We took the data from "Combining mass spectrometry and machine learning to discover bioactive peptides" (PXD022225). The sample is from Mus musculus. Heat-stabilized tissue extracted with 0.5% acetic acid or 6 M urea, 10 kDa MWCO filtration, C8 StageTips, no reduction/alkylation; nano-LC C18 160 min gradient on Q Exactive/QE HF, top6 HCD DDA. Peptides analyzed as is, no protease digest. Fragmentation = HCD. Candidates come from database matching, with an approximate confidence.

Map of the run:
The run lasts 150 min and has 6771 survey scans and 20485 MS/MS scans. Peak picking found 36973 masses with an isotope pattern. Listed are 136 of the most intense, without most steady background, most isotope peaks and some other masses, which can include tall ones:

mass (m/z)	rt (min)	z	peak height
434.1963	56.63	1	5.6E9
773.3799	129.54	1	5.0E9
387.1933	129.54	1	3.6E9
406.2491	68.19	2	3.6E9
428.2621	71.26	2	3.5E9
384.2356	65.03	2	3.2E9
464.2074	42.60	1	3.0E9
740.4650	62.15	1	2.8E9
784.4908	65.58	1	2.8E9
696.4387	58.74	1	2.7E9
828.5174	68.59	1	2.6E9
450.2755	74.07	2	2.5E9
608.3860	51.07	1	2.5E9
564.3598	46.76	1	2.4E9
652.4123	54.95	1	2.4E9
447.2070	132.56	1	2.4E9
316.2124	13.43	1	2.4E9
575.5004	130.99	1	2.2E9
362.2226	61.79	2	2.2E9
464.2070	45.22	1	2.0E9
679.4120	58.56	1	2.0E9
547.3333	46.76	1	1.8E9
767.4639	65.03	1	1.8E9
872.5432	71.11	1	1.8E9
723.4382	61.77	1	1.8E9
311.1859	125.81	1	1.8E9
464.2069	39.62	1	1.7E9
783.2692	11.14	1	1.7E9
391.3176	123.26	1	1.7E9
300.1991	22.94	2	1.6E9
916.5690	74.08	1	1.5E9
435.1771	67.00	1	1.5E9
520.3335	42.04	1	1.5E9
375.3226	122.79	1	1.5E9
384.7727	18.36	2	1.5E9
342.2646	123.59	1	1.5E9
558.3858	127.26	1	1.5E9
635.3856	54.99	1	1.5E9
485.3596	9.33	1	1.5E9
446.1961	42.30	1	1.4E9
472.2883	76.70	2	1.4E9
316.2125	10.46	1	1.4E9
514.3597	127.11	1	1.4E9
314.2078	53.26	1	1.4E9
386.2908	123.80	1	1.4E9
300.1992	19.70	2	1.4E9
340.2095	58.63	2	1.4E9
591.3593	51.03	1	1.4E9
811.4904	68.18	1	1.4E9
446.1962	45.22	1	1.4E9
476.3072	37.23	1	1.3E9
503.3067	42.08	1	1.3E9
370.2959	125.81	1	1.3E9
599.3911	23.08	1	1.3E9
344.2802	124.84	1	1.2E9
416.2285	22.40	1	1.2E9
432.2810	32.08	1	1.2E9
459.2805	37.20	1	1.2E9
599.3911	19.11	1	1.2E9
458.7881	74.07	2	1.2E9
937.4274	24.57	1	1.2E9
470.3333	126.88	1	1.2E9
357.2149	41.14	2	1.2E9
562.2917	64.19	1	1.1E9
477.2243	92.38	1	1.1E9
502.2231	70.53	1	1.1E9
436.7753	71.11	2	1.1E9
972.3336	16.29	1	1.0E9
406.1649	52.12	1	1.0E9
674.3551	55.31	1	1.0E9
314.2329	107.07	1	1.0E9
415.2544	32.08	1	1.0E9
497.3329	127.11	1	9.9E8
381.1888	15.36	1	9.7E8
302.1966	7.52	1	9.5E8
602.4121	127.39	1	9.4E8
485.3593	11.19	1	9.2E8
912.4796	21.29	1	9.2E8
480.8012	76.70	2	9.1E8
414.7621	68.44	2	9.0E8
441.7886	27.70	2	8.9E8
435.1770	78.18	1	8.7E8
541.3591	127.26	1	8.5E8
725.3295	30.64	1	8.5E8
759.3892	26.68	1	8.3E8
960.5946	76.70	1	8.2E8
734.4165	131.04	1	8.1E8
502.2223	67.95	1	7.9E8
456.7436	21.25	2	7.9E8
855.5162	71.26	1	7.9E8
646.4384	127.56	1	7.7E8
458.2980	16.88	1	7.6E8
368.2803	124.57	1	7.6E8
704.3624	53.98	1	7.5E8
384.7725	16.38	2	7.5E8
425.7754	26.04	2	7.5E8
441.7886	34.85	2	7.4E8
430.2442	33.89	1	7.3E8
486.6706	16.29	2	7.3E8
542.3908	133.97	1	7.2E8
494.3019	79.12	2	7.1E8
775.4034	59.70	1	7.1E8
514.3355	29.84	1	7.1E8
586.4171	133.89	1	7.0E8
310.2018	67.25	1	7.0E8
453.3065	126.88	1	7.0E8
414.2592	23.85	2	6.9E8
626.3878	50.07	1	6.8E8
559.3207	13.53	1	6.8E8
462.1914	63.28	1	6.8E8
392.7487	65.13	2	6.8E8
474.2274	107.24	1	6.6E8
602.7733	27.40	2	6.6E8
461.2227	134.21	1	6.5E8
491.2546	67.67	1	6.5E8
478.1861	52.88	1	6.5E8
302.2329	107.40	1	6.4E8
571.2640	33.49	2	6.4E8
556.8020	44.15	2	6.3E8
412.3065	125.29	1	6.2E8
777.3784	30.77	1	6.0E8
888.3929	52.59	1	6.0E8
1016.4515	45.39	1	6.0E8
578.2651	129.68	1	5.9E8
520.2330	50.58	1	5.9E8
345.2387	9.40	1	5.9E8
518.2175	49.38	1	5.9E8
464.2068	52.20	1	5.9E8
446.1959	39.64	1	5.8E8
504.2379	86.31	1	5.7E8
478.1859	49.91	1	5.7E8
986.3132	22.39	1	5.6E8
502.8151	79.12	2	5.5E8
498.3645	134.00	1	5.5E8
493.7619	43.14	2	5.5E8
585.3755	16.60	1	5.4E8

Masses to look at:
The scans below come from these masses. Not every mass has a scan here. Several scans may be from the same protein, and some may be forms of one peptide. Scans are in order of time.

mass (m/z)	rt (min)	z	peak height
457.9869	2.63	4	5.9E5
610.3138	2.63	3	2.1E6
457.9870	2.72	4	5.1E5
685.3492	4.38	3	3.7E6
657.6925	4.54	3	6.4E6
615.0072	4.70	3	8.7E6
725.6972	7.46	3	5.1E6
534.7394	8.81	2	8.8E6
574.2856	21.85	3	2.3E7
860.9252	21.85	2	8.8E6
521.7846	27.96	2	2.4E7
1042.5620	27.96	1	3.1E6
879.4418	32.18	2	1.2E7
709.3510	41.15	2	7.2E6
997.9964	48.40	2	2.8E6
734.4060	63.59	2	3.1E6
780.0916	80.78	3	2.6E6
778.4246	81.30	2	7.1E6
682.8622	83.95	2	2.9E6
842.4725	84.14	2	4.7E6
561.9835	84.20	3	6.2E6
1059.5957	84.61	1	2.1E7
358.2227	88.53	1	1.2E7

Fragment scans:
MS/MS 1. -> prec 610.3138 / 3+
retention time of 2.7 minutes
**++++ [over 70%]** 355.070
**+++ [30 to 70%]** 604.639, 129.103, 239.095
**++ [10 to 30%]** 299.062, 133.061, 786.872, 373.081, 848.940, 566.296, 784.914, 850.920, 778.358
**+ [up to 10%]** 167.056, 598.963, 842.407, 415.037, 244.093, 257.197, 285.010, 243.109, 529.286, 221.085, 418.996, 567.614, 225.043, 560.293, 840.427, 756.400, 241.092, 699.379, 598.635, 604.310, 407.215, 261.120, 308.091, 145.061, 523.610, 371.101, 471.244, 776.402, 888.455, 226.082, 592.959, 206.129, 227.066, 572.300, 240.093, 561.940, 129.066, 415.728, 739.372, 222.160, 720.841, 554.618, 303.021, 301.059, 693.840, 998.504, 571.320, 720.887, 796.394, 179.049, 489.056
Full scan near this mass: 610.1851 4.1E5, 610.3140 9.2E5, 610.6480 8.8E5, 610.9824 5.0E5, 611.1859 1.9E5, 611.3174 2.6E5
Plausible peptides:
#1 KKGEGAQNQGKKGEGAQN (85%)
#2 KKGEGAQNQAKKGEGGQN (15%)
From: Ribosome-binding protein 1 (Rrbp1, Q99PL5)
Interpreted peaks for the leading candidate: y(1) (133.061); y(2) (261.120); y(9) (888.455); y(14)^2+ (693.840); y(16)^2+ (786.872); y(17)^2+ (850.920); y(17)^3+ (567.614); b(2) (257.197); b(2)^2+ (129.103); b(6) (571.320); b(7) (699.379); b(8)^2+ (407.215); b(9)^2+ (471.244); b(10) (998.504); b(14)^2+ (720.887); b(16)^2+ (784.914); b(17)^2+ (848.940); y(2)-H2O (243.109); y(2)-NH3 (244.093); y(16)-NH3^2+ (778.358); y(17)-NH3^2+ (842.407); b(8)-NH3 (796.394); b(16)-NH3^2+ (776.402); b(17)-NH3^2+ (840.427); precursor-H2O^3+ (604.310); precursor-NH3^3+ (604.639)

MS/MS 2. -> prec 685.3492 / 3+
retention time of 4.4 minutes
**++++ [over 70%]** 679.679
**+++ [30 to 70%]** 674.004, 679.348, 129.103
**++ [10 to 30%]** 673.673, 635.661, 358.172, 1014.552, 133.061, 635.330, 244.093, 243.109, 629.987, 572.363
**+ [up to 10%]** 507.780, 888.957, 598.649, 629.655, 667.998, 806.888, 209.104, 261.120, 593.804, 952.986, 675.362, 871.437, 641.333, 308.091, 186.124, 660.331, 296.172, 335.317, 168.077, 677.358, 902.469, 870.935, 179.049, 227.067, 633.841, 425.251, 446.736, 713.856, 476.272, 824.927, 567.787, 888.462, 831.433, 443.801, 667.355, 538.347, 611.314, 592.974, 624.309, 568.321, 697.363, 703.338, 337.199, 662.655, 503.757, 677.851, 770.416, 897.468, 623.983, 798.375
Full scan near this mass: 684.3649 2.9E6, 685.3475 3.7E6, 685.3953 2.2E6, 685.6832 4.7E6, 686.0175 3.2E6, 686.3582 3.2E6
Plausible peptides:
#1 QGKKGEGPQNQAKKGEGAQN (90%)
From: Ribosome-binding protein 1 (Rrbp1, Q99PL5)
Interpreted peaks: y(1) (133.061); y(2) (261.120); y(7) (703.338); y(8) (831.433); y(9) (902.469); y(14)^2+ (713.856); y(16)^2+ (806.888); y(17)^2+ (870.935); b(18)^2+ (897.468); y(2)-H2O (243.109); y(2)-NH3 (244.093); y(16)-NH3^2+ (798.375); b(2)-H2O (168.077); b(3)-H2O (296.172); b(4)-NH3 (425.251); b(6)-NH3 (611.314); b(7)-H2O (667.355); b(9)-H2O^2+ (446.736); b(10)-H2O^2+ (503.757); b(11)-H2O^2+ (567.787); b(16)-NH3^2+ (824.927); b(18)-H2O^2+ (888.462); b(18)-NH3^2+ (888.957); b(19)-NH3^2+ (952.986); precursor-H2O^3+ (679.348); precursor-NH3^3+ (679.679); internal-GK (186.124); y(17)^2+ isotope (871.437)

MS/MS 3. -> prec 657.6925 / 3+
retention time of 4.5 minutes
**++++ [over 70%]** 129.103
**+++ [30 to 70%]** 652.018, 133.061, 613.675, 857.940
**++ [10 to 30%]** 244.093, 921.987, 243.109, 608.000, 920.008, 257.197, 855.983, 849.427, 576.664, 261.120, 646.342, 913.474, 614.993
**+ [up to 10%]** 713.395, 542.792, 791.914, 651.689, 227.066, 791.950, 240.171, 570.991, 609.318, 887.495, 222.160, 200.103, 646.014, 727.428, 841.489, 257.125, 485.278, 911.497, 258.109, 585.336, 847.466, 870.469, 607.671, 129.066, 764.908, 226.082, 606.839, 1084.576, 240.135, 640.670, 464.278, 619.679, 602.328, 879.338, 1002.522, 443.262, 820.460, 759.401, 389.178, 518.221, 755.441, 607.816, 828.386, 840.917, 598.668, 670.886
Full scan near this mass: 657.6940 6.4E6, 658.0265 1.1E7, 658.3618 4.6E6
Plausible peptides:
#1 KKGEAAQKQDKKIEGAQN (99%)
From: Ribosome-binding protein 1 (Rrbp1, Q99PL5)
Interpreted peaks: y(1) (133.061); y(2) (261.120); y(4) (389.178); y(5) (518.221); y(7) (759.401); y(8) (887.495); y(9) (1002.522); y(14)^2+ (764.908); y(16)^2+ (857.940); y(17)^2+ (921.987); y(17)^3+ (614.993); b(2) (257.197); b(2)^2+ (129.103); b(4) (443.262); b(6) (585.336); b(7) (713.395); b(8) (841.489); b(9)^2+ (485.278); b(10) (1084.576); b(10)^2+ (542.792); b(11)^2+ (606.839); b(12)^2+ (670.886); b(13)^2+ (727.428); b(14)^2+ (791.950); b(15)^2+ (820.460); b(16)^2+ (855.983); b(17)^2+ (920.008); y(2)-H2O (243.109); y(2)-NH3 (244.093); y(8)-NH3 (870.469); y(16)-NH3^2+ (849.427); y(17)-NH3^2+ (913.474); b(2)-NH3 (240.171); b(16)-NH3^2+ (847.466); b(17)-NH3^2+ (911.497); precursor-H2O^3+ (651.689); precursor-NH3^3+ (652.018); internal-GA (129.066); internal-AQ (200.103); internal-GAQ (257.125); internal-GEA (258.109)

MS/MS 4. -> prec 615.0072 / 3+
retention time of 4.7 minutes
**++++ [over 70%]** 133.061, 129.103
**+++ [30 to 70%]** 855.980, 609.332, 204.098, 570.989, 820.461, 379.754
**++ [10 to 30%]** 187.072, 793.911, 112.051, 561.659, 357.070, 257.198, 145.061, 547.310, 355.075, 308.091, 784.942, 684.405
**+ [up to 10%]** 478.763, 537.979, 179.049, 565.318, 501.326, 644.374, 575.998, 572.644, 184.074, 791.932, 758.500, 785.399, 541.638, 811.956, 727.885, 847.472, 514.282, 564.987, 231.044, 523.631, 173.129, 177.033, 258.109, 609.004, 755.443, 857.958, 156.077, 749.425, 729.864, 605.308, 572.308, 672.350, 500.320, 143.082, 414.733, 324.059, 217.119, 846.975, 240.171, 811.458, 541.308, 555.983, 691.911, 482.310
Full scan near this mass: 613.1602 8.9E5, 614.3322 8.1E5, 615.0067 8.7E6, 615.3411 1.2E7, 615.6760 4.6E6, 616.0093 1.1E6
Plausible peptides:
#1 KKKDGSPSQAKKVDAAAN (99%)
From: Ribosome-binding protein 1 (Rrbp1, Q99PL5)
Interpreted peaks: y(1) (133.061); y(2) (204.098); y(14)^2+ (672.350); y(15)^2+ (729.864); y(16)^2+ (793.911); y(17)^2+ (857.958); y(17)^3+ (572.308); b(2) (257.198); b(2)^2+ (129.103); b(4) (500.320); b(6) (644.374); b(8)^2+ (414.733); b(9)^2+ (478.763); b(10)^2+ (514.282); b(13)^2+ (691.911); b(14)^2+ (749.425); b(15)^2+ (784.942); b(16)^2+ (820.461); b(17)^2+ (855.980); y(2)-NH3 (187.072); y(3)-NH3 (258.109); y(16)-NH3^2+ (785.399); b(2)-NH3 (240.171); b(4)-H2O (482.310); b(16)-H2O^2+ (811.458); b(17)-H2O^2+ (846.975); b(17)-NH3^2+ (847.472); precursor-H2O^3+ (609.004); precursor-NH3^3+ (609.332); internal-AA (143.082); internal-GS (145.061); y(17)^3+ isotope (572.644); b(16)-H2O^2+ isotope (811.956)

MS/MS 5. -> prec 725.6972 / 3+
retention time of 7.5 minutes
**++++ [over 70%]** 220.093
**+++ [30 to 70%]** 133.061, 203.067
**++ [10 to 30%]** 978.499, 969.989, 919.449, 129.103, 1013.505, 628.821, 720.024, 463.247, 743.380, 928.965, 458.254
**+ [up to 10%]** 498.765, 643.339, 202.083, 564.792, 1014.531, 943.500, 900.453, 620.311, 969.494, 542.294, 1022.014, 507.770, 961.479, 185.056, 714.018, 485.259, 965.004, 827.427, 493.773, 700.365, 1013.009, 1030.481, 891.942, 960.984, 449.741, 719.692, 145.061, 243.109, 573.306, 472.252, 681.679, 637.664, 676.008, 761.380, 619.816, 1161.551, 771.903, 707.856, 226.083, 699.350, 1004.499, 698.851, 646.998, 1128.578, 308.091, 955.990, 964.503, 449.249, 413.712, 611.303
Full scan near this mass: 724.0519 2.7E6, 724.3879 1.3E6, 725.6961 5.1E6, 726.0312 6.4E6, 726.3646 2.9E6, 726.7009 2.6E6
Plausible peptides:
#1 QNRKTDTVANQGTKQEGVSN (99%)
From: Ribosome-binding protein 1 (Rrbp1, Q99PL5)
Interpreted peaks: y(1) (133.061); y(2) (220.093); y(7) (761.380); y(9) (919.449); y(11) (1161.551); b(2) (243.109); b(6) (743.380); b(8) (943.500); b(8)^2+ (472.252); b(9) (1014.531); b(9)^2+ (507.770); b(10) (1128.578); b(10)^2+ (564.792); b(11)^2+ (628.821); b(13)^2+ (707.856); b(14)^2+ (771.903); b(16)^2+ (900.453); b(17)^2+ (928.965); b(18)^2+ (978.499); b(19)^2+ (1022.014); y(2)-H2O (202.083); y(2)-NH3 (203.067); y(10)-NH3 (1030.481); b(2)-NH3 (226.083); b(7)-H2O^2+ (413.712); b(8)-H2O^2+ (463.247); b(9)-H2O^2+ (498.765); b(11)-H2O^2+ (619.816); b(11)-NH3^2+ (620.311); b(13)-H2O^2+ (698.851); b(15)-NH3^2+ (827.427); b(16)-NH3^2+ (891.942); b(18)-H2O^2+ (969.494); b(18)-NH3^2+ (969.989); b(19)-H2O^2+ (1013.009); b(19)-NH3^2+ (1013.505); precursor-H2O^3+ (719.692); precursor-NH3^3+ (720.024); b(13)-H2O^2+ isotope (699.350)

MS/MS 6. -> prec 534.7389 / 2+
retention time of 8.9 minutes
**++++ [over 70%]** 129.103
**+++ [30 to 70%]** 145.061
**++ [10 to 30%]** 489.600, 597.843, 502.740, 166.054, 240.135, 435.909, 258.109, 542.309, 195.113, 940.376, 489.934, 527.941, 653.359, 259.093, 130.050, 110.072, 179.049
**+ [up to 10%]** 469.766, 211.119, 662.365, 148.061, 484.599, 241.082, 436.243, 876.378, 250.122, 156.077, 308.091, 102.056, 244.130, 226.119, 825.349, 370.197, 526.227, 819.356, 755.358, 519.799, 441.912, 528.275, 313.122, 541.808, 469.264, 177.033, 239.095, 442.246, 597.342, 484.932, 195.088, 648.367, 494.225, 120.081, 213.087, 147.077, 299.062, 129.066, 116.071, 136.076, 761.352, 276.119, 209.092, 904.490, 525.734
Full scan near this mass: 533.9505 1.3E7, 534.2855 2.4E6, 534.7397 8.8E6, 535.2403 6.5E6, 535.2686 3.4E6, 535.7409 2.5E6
Plausible peptides:
#1 KDGLEM(+15.99)EKC (90%)
From: Translationally-controlled tumor protein (Tpt1, P63028)
Interpreted peaks: y(2) (250.122); y(7) (825.349); y(8) (940.376); b(2) (244.130); b(7) (819.356); y(7)-CH4SO (761.352); y(8)-CH4SO (876.378); b(2)-H2O (226.119); b(7)-CH4SO (755.358); precursor-CH4SO^2+ (502.740); precursor-H2O^2+ (525.734); precursor-NH3^2+ (526.227); imm. E (102.056)

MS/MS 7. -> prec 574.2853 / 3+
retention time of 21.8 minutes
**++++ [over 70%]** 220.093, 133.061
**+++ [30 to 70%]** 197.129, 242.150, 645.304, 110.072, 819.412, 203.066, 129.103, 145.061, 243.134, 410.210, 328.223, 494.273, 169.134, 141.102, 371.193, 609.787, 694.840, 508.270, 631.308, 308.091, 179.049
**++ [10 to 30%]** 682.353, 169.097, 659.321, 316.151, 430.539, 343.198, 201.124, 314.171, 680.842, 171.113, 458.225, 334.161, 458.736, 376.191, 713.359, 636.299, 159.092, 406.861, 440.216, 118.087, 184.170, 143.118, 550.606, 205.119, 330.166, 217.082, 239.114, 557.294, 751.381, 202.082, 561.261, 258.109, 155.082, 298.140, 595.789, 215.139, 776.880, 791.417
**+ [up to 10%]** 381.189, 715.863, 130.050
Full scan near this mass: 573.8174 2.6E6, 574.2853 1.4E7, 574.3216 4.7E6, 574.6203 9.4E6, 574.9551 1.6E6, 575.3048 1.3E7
Plausible peptides:
#1 APGTKHETWSGHVISN (90%)
From: Calcium-regulated heat stable protein 1 (Carhsp1, Q9CR86)
Interpreted peaks: y(1) (133.061); y(2) (220.093); y(7) (713.359); y(14)^2+ (776.880); y(15)^3+ (550.606); b(2) (169.097); b(12)^2+ (645.304); b(13)^2+ (694.840); b(14)^2+ (751.381); y(2)-H2O (202.082); y(2)-NH3 (203.066); y(3)-NH3 (316.151); b(12)-H2O^2+ (636.299); a(2) (141.102); internal-SGHV (381.189); imm. H (110.072); imm. W (159.092)

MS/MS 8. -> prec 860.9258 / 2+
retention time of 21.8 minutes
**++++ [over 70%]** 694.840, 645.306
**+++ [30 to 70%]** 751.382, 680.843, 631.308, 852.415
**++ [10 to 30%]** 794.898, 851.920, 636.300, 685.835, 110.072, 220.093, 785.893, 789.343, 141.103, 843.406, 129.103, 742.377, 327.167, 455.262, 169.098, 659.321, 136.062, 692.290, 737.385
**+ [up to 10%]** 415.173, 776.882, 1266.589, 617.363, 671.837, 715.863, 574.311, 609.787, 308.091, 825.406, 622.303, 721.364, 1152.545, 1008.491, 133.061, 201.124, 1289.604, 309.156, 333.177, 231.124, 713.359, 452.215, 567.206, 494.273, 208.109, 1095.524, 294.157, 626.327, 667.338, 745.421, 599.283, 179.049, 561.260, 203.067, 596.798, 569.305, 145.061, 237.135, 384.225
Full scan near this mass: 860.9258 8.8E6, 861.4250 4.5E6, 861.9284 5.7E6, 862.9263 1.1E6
Same neutral mass as scan 7, at another charge and at about the same time. Shared peaks include scan 7's b(2), b(12)^2+, b(13)^2+, b(14)^2+, y(1), y(2), y(7) and y(14)^2+.
Plausible peptides:
#1 APGTKHETWSGHVISN (99%)
From: Calcium-regulated heat stable protein 1 (Carhsp1, Q9CR86)
Interpreted peaks: y(1) (133.061); y(2) (220.093); y(3) (333.177); y(5) (569.305); y(6) (626.327); y(7) (713.359); y(11) (1266.589); y(14)^2+ (776.882); y(15)^2+ (825.406); b(2) (169.098); b(4) (327.167); b(5) (455.262); b(7) (721.364); b(9) (1008.491); b(10) (1095.524); b(11) (1152.545); b(12) (1289.604); b(12)^2+ (645.306); b(13)^2+ (694.840); b(14)^2+ (751.382); b(15)^2+ (794.898); y(2)-NH3 (203.067); b(3)-H2O (208.109); b(4)-H2O (309.156); b(6)-H2O (574.311); b(12)-H2O^2+ (636.300); b(13)-H2O^2+ (685.835); b(14)-H2O^2+ (742.377); b(15)-H2O^2+ (785.893); a(2) (141.103); precursor-H2O^2+ (851.920); precursor-NH3^2+ (852.415); internal-SG (145.061); internal-IS (201.124); internal-HV (237.135); internal-GHV (294.157); internal-PGTK (384.225); imm. H (110.072)

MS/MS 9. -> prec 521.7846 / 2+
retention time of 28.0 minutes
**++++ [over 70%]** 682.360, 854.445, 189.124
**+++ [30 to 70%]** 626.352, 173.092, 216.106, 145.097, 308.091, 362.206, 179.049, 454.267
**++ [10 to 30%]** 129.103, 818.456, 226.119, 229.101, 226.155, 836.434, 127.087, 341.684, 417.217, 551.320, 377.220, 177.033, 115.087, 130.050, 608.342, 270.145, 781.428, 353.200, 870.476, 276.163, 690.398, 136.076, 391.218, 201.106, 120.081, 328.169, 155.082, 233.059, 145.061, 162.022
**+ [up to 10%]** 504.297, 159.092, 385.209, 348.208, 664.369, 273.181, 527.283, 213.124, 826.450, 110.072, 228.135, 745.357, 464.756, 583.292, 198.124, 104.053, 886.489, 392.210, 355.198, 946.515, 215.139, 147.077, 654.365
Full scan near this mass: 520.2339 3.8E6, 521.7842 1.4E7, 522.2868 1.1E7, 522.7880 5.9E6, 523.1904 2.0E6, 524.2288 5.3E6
Plausible peptides:
#1 ATPKEVPMVA (99%)
From: Ribosome-binding protein 1 (Rrbp1, Q99PL5)
Interpreted peaks: y(2) (189.124); y(4) (417.217); y(8) (870.476); b(2) (173.092); b(3) (270.145); b(5) (527.283); b(6) (626.352); b(7)^2+ (362.206); b(8) (854.445); b(2)-H2O (155.082); b(6)-H2O (608.342); b(7)-H2O^2+ (353.200); b(8)-H2O (836.434); a(2) (145.097); a(8) (826.450); internal-VPM (328.169); internal-PKE (355.198); internal-PKEV (454.267); internal-PKEVP (551.320); internal-PKEVPM (682.360); imm. M (104.053)

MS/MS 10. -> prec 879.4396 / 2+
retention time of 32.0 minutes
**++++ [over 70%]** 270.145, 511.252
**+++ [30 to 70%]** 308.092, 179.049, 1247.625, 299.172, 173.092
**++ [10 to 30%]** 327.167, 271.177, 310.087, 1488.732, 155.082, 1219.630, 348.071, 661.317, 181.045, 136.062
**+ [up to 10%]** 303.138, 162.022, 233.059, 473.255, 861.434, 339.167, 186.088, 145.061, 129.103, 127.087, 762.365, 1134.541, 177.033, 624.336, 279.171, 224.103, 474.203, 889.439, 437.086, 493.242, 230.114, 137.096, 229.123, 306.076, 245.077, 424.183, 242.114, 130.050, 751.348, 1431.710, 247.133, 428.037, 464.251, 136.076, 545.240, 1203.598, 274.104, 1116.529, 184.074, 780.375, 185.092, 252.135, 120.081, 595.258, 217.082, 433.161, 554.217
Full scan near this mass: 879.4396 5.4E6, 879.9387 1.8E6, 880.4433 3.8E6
Plausible peptides:
#1 RTLSQSSESGTLPSGPPG (90%)
From: Protein NDRG2 (Ndrg2, Q9QYG0)
Interpreted peaks: y(2) (173.092); y(3) (270.145); y(4) (327.167); y(6) (511.252); y(7) (624.336); b(8) (889.439); b(11) (1134.541); b(12) (1247.625); b(14) (1431.710); b(15) (1488.732); y(2)-H2O (155.082); y(3)-H2O (252.135); y(6)-H2O (493.242); b(11)-H2O (1116.529); a(12) (1219.630); internal-SG (145.061); internal-PS (185.092); internal-SE (217.082); internal-PSG-H2O (224.103); internal-PSG (242.114); internal-ESG (274.104); internal-PSGP (339.167)

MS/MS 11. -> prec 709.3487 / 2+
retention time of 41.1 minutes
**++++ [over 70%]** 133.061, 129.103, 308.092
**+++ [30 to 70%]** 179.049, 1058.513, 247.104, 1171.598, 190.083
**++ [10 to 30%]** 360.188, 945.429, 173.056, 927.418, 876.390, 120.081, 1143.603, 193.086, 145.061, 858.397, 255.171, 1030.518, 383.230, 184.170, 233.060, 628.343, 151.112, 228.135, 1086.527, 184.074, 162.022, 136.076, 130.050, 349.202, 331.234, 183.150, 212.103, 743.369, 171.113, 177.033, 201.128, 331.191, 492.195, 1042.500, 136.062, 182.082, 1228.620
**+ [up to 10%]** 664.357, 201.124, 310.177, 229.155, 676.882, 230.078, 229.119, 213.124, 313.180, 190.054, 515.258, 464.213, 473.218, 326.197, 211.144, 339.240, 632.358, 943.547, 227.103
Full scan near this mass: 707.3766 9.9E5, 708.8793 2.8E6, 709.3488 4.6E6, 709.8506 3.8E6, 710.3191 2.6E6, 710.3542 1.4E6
Plausible peptides:
#1 RTEGAIDDSLIGGN (99%)
From: Translationally-controlled tumor protein (Tpt1, P63028)
Interpreted peaks: y(1) (133.061); y(2) (190.083); y(3) (247.104); y(4) (360.188); b(5) (515.258); b(6) (628.343); b(7) (743.369); b(8) (858.397); b(9) (945.429); b(9)^2+ (473.218); b(10) (1058.513); b(11) (1171.598); b(12) (1228.620); y(2)-NH3 (173.056); y(3)-NH3 (230.078); b(9)-H2O (927.418); b(9)-H2O^2+ (464.213); a(10) (1030.518); a(11) (1143.603); internal-IGG (228.135)

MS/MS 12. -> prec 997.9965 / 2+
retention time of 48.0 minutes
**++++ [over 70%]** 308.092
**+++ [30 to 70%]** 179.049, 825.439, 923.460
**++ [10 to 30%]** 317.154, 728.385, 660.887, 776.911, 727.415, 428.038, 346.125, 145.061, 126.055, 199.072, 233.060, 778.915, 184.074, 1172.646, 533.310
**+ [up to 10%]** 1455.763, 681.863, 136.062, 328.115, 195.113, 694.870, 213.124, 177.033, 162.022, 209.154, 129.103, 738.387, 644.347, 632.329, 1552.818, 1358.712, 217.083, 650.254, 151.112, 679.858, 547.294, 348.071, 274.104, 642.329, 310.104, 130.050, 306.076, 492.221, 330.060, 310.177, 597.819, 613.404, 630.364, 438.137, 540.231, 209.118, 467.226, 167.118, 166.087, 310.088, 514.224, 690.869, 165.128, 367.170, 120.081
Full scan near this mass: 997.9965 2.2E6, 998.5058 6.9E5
Plausible peptides:
#1 (+42.01)-SSEPPPPPLQPPTHQTSVG (90%)
From: Calcium-regulated heat stable protein 1 (Carhsp1, Q9CR86)
Interpreted peaks: y(9) (923.460); y(13) (1358.712); y(13)^2+ (679.858); y(14) (1455.763); y(14)^2+ (728.385); y(15) (1552.818); y(15)^2+ (776.911); y(16)^2+ (825.439); b(1) (130.050); b(2) (217.083); b(3) (346.125); b(5) (540.231); b(2)-H2O (199.072); b(3)-H2O (328.115); internal-PPPLQ (533.310); internal-PPPPLQ (630.364)

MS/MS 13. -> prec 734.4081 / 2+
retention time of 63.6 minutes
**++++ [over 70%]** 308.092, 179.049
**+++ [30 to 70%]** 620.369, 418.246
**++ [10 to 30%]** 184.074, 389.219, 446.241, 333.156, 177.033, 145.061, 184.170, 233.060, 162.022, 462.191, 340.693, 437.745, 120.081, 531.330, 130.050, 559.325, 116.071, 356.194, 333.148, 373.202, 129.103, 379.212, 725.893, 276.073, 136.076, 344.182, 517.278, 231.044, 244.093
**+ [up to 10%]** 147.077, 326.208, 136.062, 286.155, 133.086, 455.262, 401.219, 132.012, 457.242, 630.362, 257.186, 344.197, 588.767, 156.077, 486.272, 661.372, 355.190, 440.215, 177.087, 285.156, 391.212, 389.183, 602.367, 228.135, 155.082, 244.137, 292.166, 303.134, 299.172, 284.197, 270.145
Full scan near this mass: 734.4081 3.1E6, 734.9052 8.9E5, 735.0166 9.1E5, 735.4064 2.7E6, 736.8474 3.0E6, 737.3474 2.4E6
Plausible peptides: not identified

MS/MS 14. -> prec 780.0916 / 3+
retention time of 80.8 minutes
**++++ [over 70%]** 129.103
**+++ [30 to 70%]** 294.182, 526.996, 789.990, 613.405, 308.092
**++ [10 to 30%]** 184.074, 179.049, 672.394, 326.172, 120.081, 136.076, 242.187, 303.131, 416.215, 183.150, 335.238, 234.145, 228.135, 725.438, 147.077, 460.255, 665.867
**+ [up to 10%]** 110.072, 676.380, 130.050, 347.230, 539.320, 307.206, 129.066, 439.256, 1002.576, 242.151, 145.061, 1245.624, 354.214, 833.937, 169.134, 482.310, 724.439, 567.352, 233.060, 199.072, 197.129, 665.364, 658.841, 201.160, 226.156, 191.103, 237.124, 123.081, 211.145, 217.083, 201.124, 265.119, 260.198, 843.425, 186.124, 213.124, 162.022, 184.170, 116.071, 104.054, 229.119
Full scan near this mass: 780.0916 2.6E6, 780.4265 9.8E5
Plausible peptides:
#1 SSQLKPKQPVDEESIPLDLKS (90%)
From: Nucleotide sugar transporter SLC35D2 (Slc35d2, Q762D5)
Interpreted peaks: y(2) (234.145); y(3) (347.230); y(6) (672.394); y(11) (1245.624); b(3) (303.131); b(4) (416.215); b(15)^2+ (833.937); a(2) (147.077)

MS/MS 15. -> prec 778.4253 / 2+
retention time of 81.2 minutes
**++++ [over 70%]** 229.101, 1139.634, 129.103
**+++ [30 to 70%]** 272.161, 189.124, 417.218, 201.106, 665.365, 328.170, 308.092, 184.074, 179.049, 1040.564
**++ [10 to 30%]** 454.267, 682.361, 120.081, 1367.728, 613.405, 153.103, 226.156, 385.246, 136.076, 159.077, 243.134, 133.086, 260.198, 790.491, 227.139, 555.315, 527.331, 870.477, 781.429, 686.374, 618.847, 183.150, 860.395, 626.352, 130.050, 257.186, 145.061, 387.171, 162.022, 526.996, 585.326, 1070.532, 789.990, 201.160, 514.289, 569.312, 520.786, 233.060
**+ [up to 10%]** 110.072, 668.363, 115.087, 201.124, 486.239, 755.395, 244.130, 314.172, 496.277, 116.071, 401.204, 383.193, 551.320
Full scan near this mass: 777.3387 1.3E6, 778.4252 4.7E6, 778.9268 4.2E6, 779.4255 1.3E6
Against scan 9, the neutral mass is about 513.28 Da heavier. Shared peaks include scan 9's y(2), y(4) and y(8). Shifted by that mass, divided by the ion's charge: that scan's b(2) to 686.374 (b(7) here), b(5) to 1040.564 (b(10) here), b(6) to 1139.634 (b(11) here), b(7)^2+ to 618.847 (b(12)^2+ here), b(8) to 1367.728 (b(13) here).
Plausible peptides:
#1 SAILEATPKEVPMVA (99%)
From: Ribosome-binding protein 1 (Rrbp1, Q99PL5)
Interpreted peaks: y(2) (189.124); y(4) (417.218); y(8) (870.477); b(2) (159.077); b(3) (272.161); b(4) (385.246); b(5) (514.289); b(6) (585.326); b(7) (686.374); b(10) (1040.564); b(10)^2+ (520.786); b(11) (1139.634); b(12)^2+ (618.847); b(13) (1367.728); b(5)-H2O (496.277); b(7)-H2O (668.363); internal-LEA (314.172); internal-VPM (328.170); internal-PKEV (454.267); internal-PKEVP (551.320); internal-PKEVPM (682.361)

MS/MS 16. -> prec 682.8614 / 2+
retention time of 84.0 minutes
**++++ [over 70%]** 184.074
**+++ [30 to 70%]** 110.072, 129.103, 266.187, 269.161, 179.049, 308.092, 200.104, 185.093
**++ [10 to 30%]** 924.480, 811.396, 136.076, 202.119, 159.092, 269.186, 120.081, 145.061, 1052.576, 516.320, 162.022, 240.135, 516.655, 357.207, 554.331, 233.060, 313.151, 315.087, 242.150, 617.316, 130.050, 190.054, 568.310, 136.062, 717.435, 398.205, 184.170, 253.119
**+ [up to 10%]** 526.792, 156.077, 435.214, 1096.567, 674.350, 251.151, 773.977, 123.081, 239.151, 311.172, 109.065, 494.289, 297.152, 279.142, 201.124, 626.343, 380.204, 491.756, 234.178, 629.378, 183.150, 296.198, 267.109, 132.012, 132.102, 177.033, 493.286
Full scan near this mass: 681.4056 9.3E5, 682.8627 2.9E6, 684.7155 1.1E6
Plausible peptides:
#1 (+42.01)-AAQKINEGLEHL (99%)
From: Gamma-soluble NSF attachment protein (Napg, Q9CWZ7)
Interpreted peaks: y(1) (132.102); y(2) (269.161); y(3) (398.205); y(5) (568.310); y(7) (811.396); y(8) (924.480); y(9) (1052.576); y(9)^2+ (526.792); y(11)^2+ (626.343); b(2) (185.093); b(3) (313.151); b(5) (554.331); b(10) (1096.567); b(11)^2+ (617.316); y(2)-H2O (251.151); precursor-NH3^2+ (674.350); imm. H (110.072)

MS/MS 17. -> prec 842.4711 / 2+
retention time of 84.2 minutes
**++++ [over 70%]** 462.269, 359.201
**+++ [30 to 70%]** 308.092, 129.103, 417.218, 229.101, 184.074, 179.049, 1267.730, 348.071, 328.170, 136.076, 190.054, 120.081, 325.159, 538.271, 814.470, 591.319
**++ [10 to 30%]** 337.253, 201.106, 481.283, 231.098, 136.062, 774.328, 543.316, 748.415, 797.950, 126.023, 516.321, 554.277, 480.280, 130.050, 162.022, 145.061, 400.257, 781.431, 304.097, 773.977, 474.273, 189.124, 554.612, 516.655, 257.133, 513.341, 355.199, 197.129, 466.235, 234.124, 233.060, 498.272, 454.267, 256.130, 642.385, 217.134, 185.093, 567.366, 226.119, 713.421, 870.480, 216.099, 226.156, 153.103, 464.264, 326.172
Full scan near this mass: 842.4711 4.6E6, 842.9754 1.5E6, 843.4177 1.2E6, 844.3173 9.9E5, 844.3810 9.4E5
Against scan 15, this peptide measures about 128.09 Da heavier. Shared peaks include scan 15's y(2), y(4) and y(8). Shifted by that mass: scan 15's b(3) to 400.257 (b(4) here), b(4) to 513.341 (b(5) here), b(5) to 642.385 (b(6) here), b(6) to 713.421 (b(7) here), b(7) to 814.470 (b(8) here).
Plausible peptides:
#1 KSAILEATPKEVPMVA (99%)
From: Ribosome-binding protein 1 (Rrbp1, Q99PL5)
Interpreted peaks: y(2) (189.124); y(4) (417.218); y(8) (870.480); b(4) (400.257); b(5) (513.341); b(6) (642.385); b(7) (713.421); b(8) (814.470); b(12) (1267.730); b(14)^2+ (748.415); b(15)^2+ (797.950)

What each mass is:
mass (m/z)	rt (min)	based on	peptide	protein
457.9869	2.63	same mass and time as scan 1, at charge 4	KKGEGAQNQGKKGEGAQN	Rrbp1
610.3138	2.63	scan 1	KKGEGAQNQGKKGEGAQN	Rrbp1
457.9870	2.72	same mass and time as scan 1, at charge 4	KKGEGAQNQGKKGEGAQN	Rrbp1
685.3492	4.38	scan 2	QGKKGEGPQNQAKKGEGAQN	Rrbp1
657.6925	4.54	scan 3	KKGEAAQKQDKKIEGAQN	Rrbp1
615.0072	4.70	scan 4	KKKDGSPSQAKKVDAAAN	Rrbp1
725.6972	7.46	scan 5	QNRKTDTVANQGTKQEGVSN	Rrbp1
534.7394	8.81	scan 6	KDGLEM(+15.99)EKC	Tpt1
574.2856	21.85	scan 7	APGTKHETWSGHVISN	Carhsp1
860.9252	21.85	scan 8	APGTKHETWSGHVISN	Carhsp1
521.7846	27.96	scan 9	ATPKEVPMVA	Rrbp1
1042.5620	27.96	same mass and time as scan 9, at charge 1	ATPKEVPMVA	Rrbp1
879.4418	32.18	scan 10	RTLSQSSESGTLPSGPPG	Ndrg2
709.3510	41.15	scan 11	RTEGAIDDSLIGGN	Tpt1
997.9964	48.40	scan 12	(+42.01)-SSEPPPPPLQPPTHQTSVG	Carhsp1
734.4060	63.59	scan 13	unlabelled	-
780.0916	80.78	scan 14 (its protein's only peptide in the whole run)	SSQLKPKQPVDEESIPLDLKS	Slc35d2 (rests on one peptide)
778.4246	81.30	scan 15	SAILEATPKEVPMVA	Rrbp1
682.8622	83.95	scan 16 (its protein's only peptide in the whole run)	(+42.01)-AAQKINEGLEHL	Napg (rests on one peptide)
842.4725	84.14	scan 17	KSAILEATPKEVPMVA	Rrbp1
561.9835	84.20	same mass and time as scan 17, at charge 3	KSAILEATPKEVPMVA	Rrbp1
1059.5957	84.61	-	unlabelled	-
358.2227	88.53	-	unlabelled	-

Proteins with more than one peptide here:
- Scans 1, 2, 3, 4, 5, 9, 15 and 17: 8 peptides of Ribosome-binding protein 1 (Rrbp1, Q99PL5). These scans cover residues 166-181, 209-226, 420-437, 659-678, 739-758 and 781-798 of its 1605 residues.
- Scans 6 and 11: 2 peptides of Translationally-controlled tumor protein (Tpt1, P63028). These scans cover residues 38-51 and 164-172 of its 172 residues.
- Scans 7, 8 and 12: 2 peptides of Calcium-regulated heat stable protein 1 (Carhsp1, Q9CR86). These scans cover residues 2-20 and 133-148 of its 148 residues.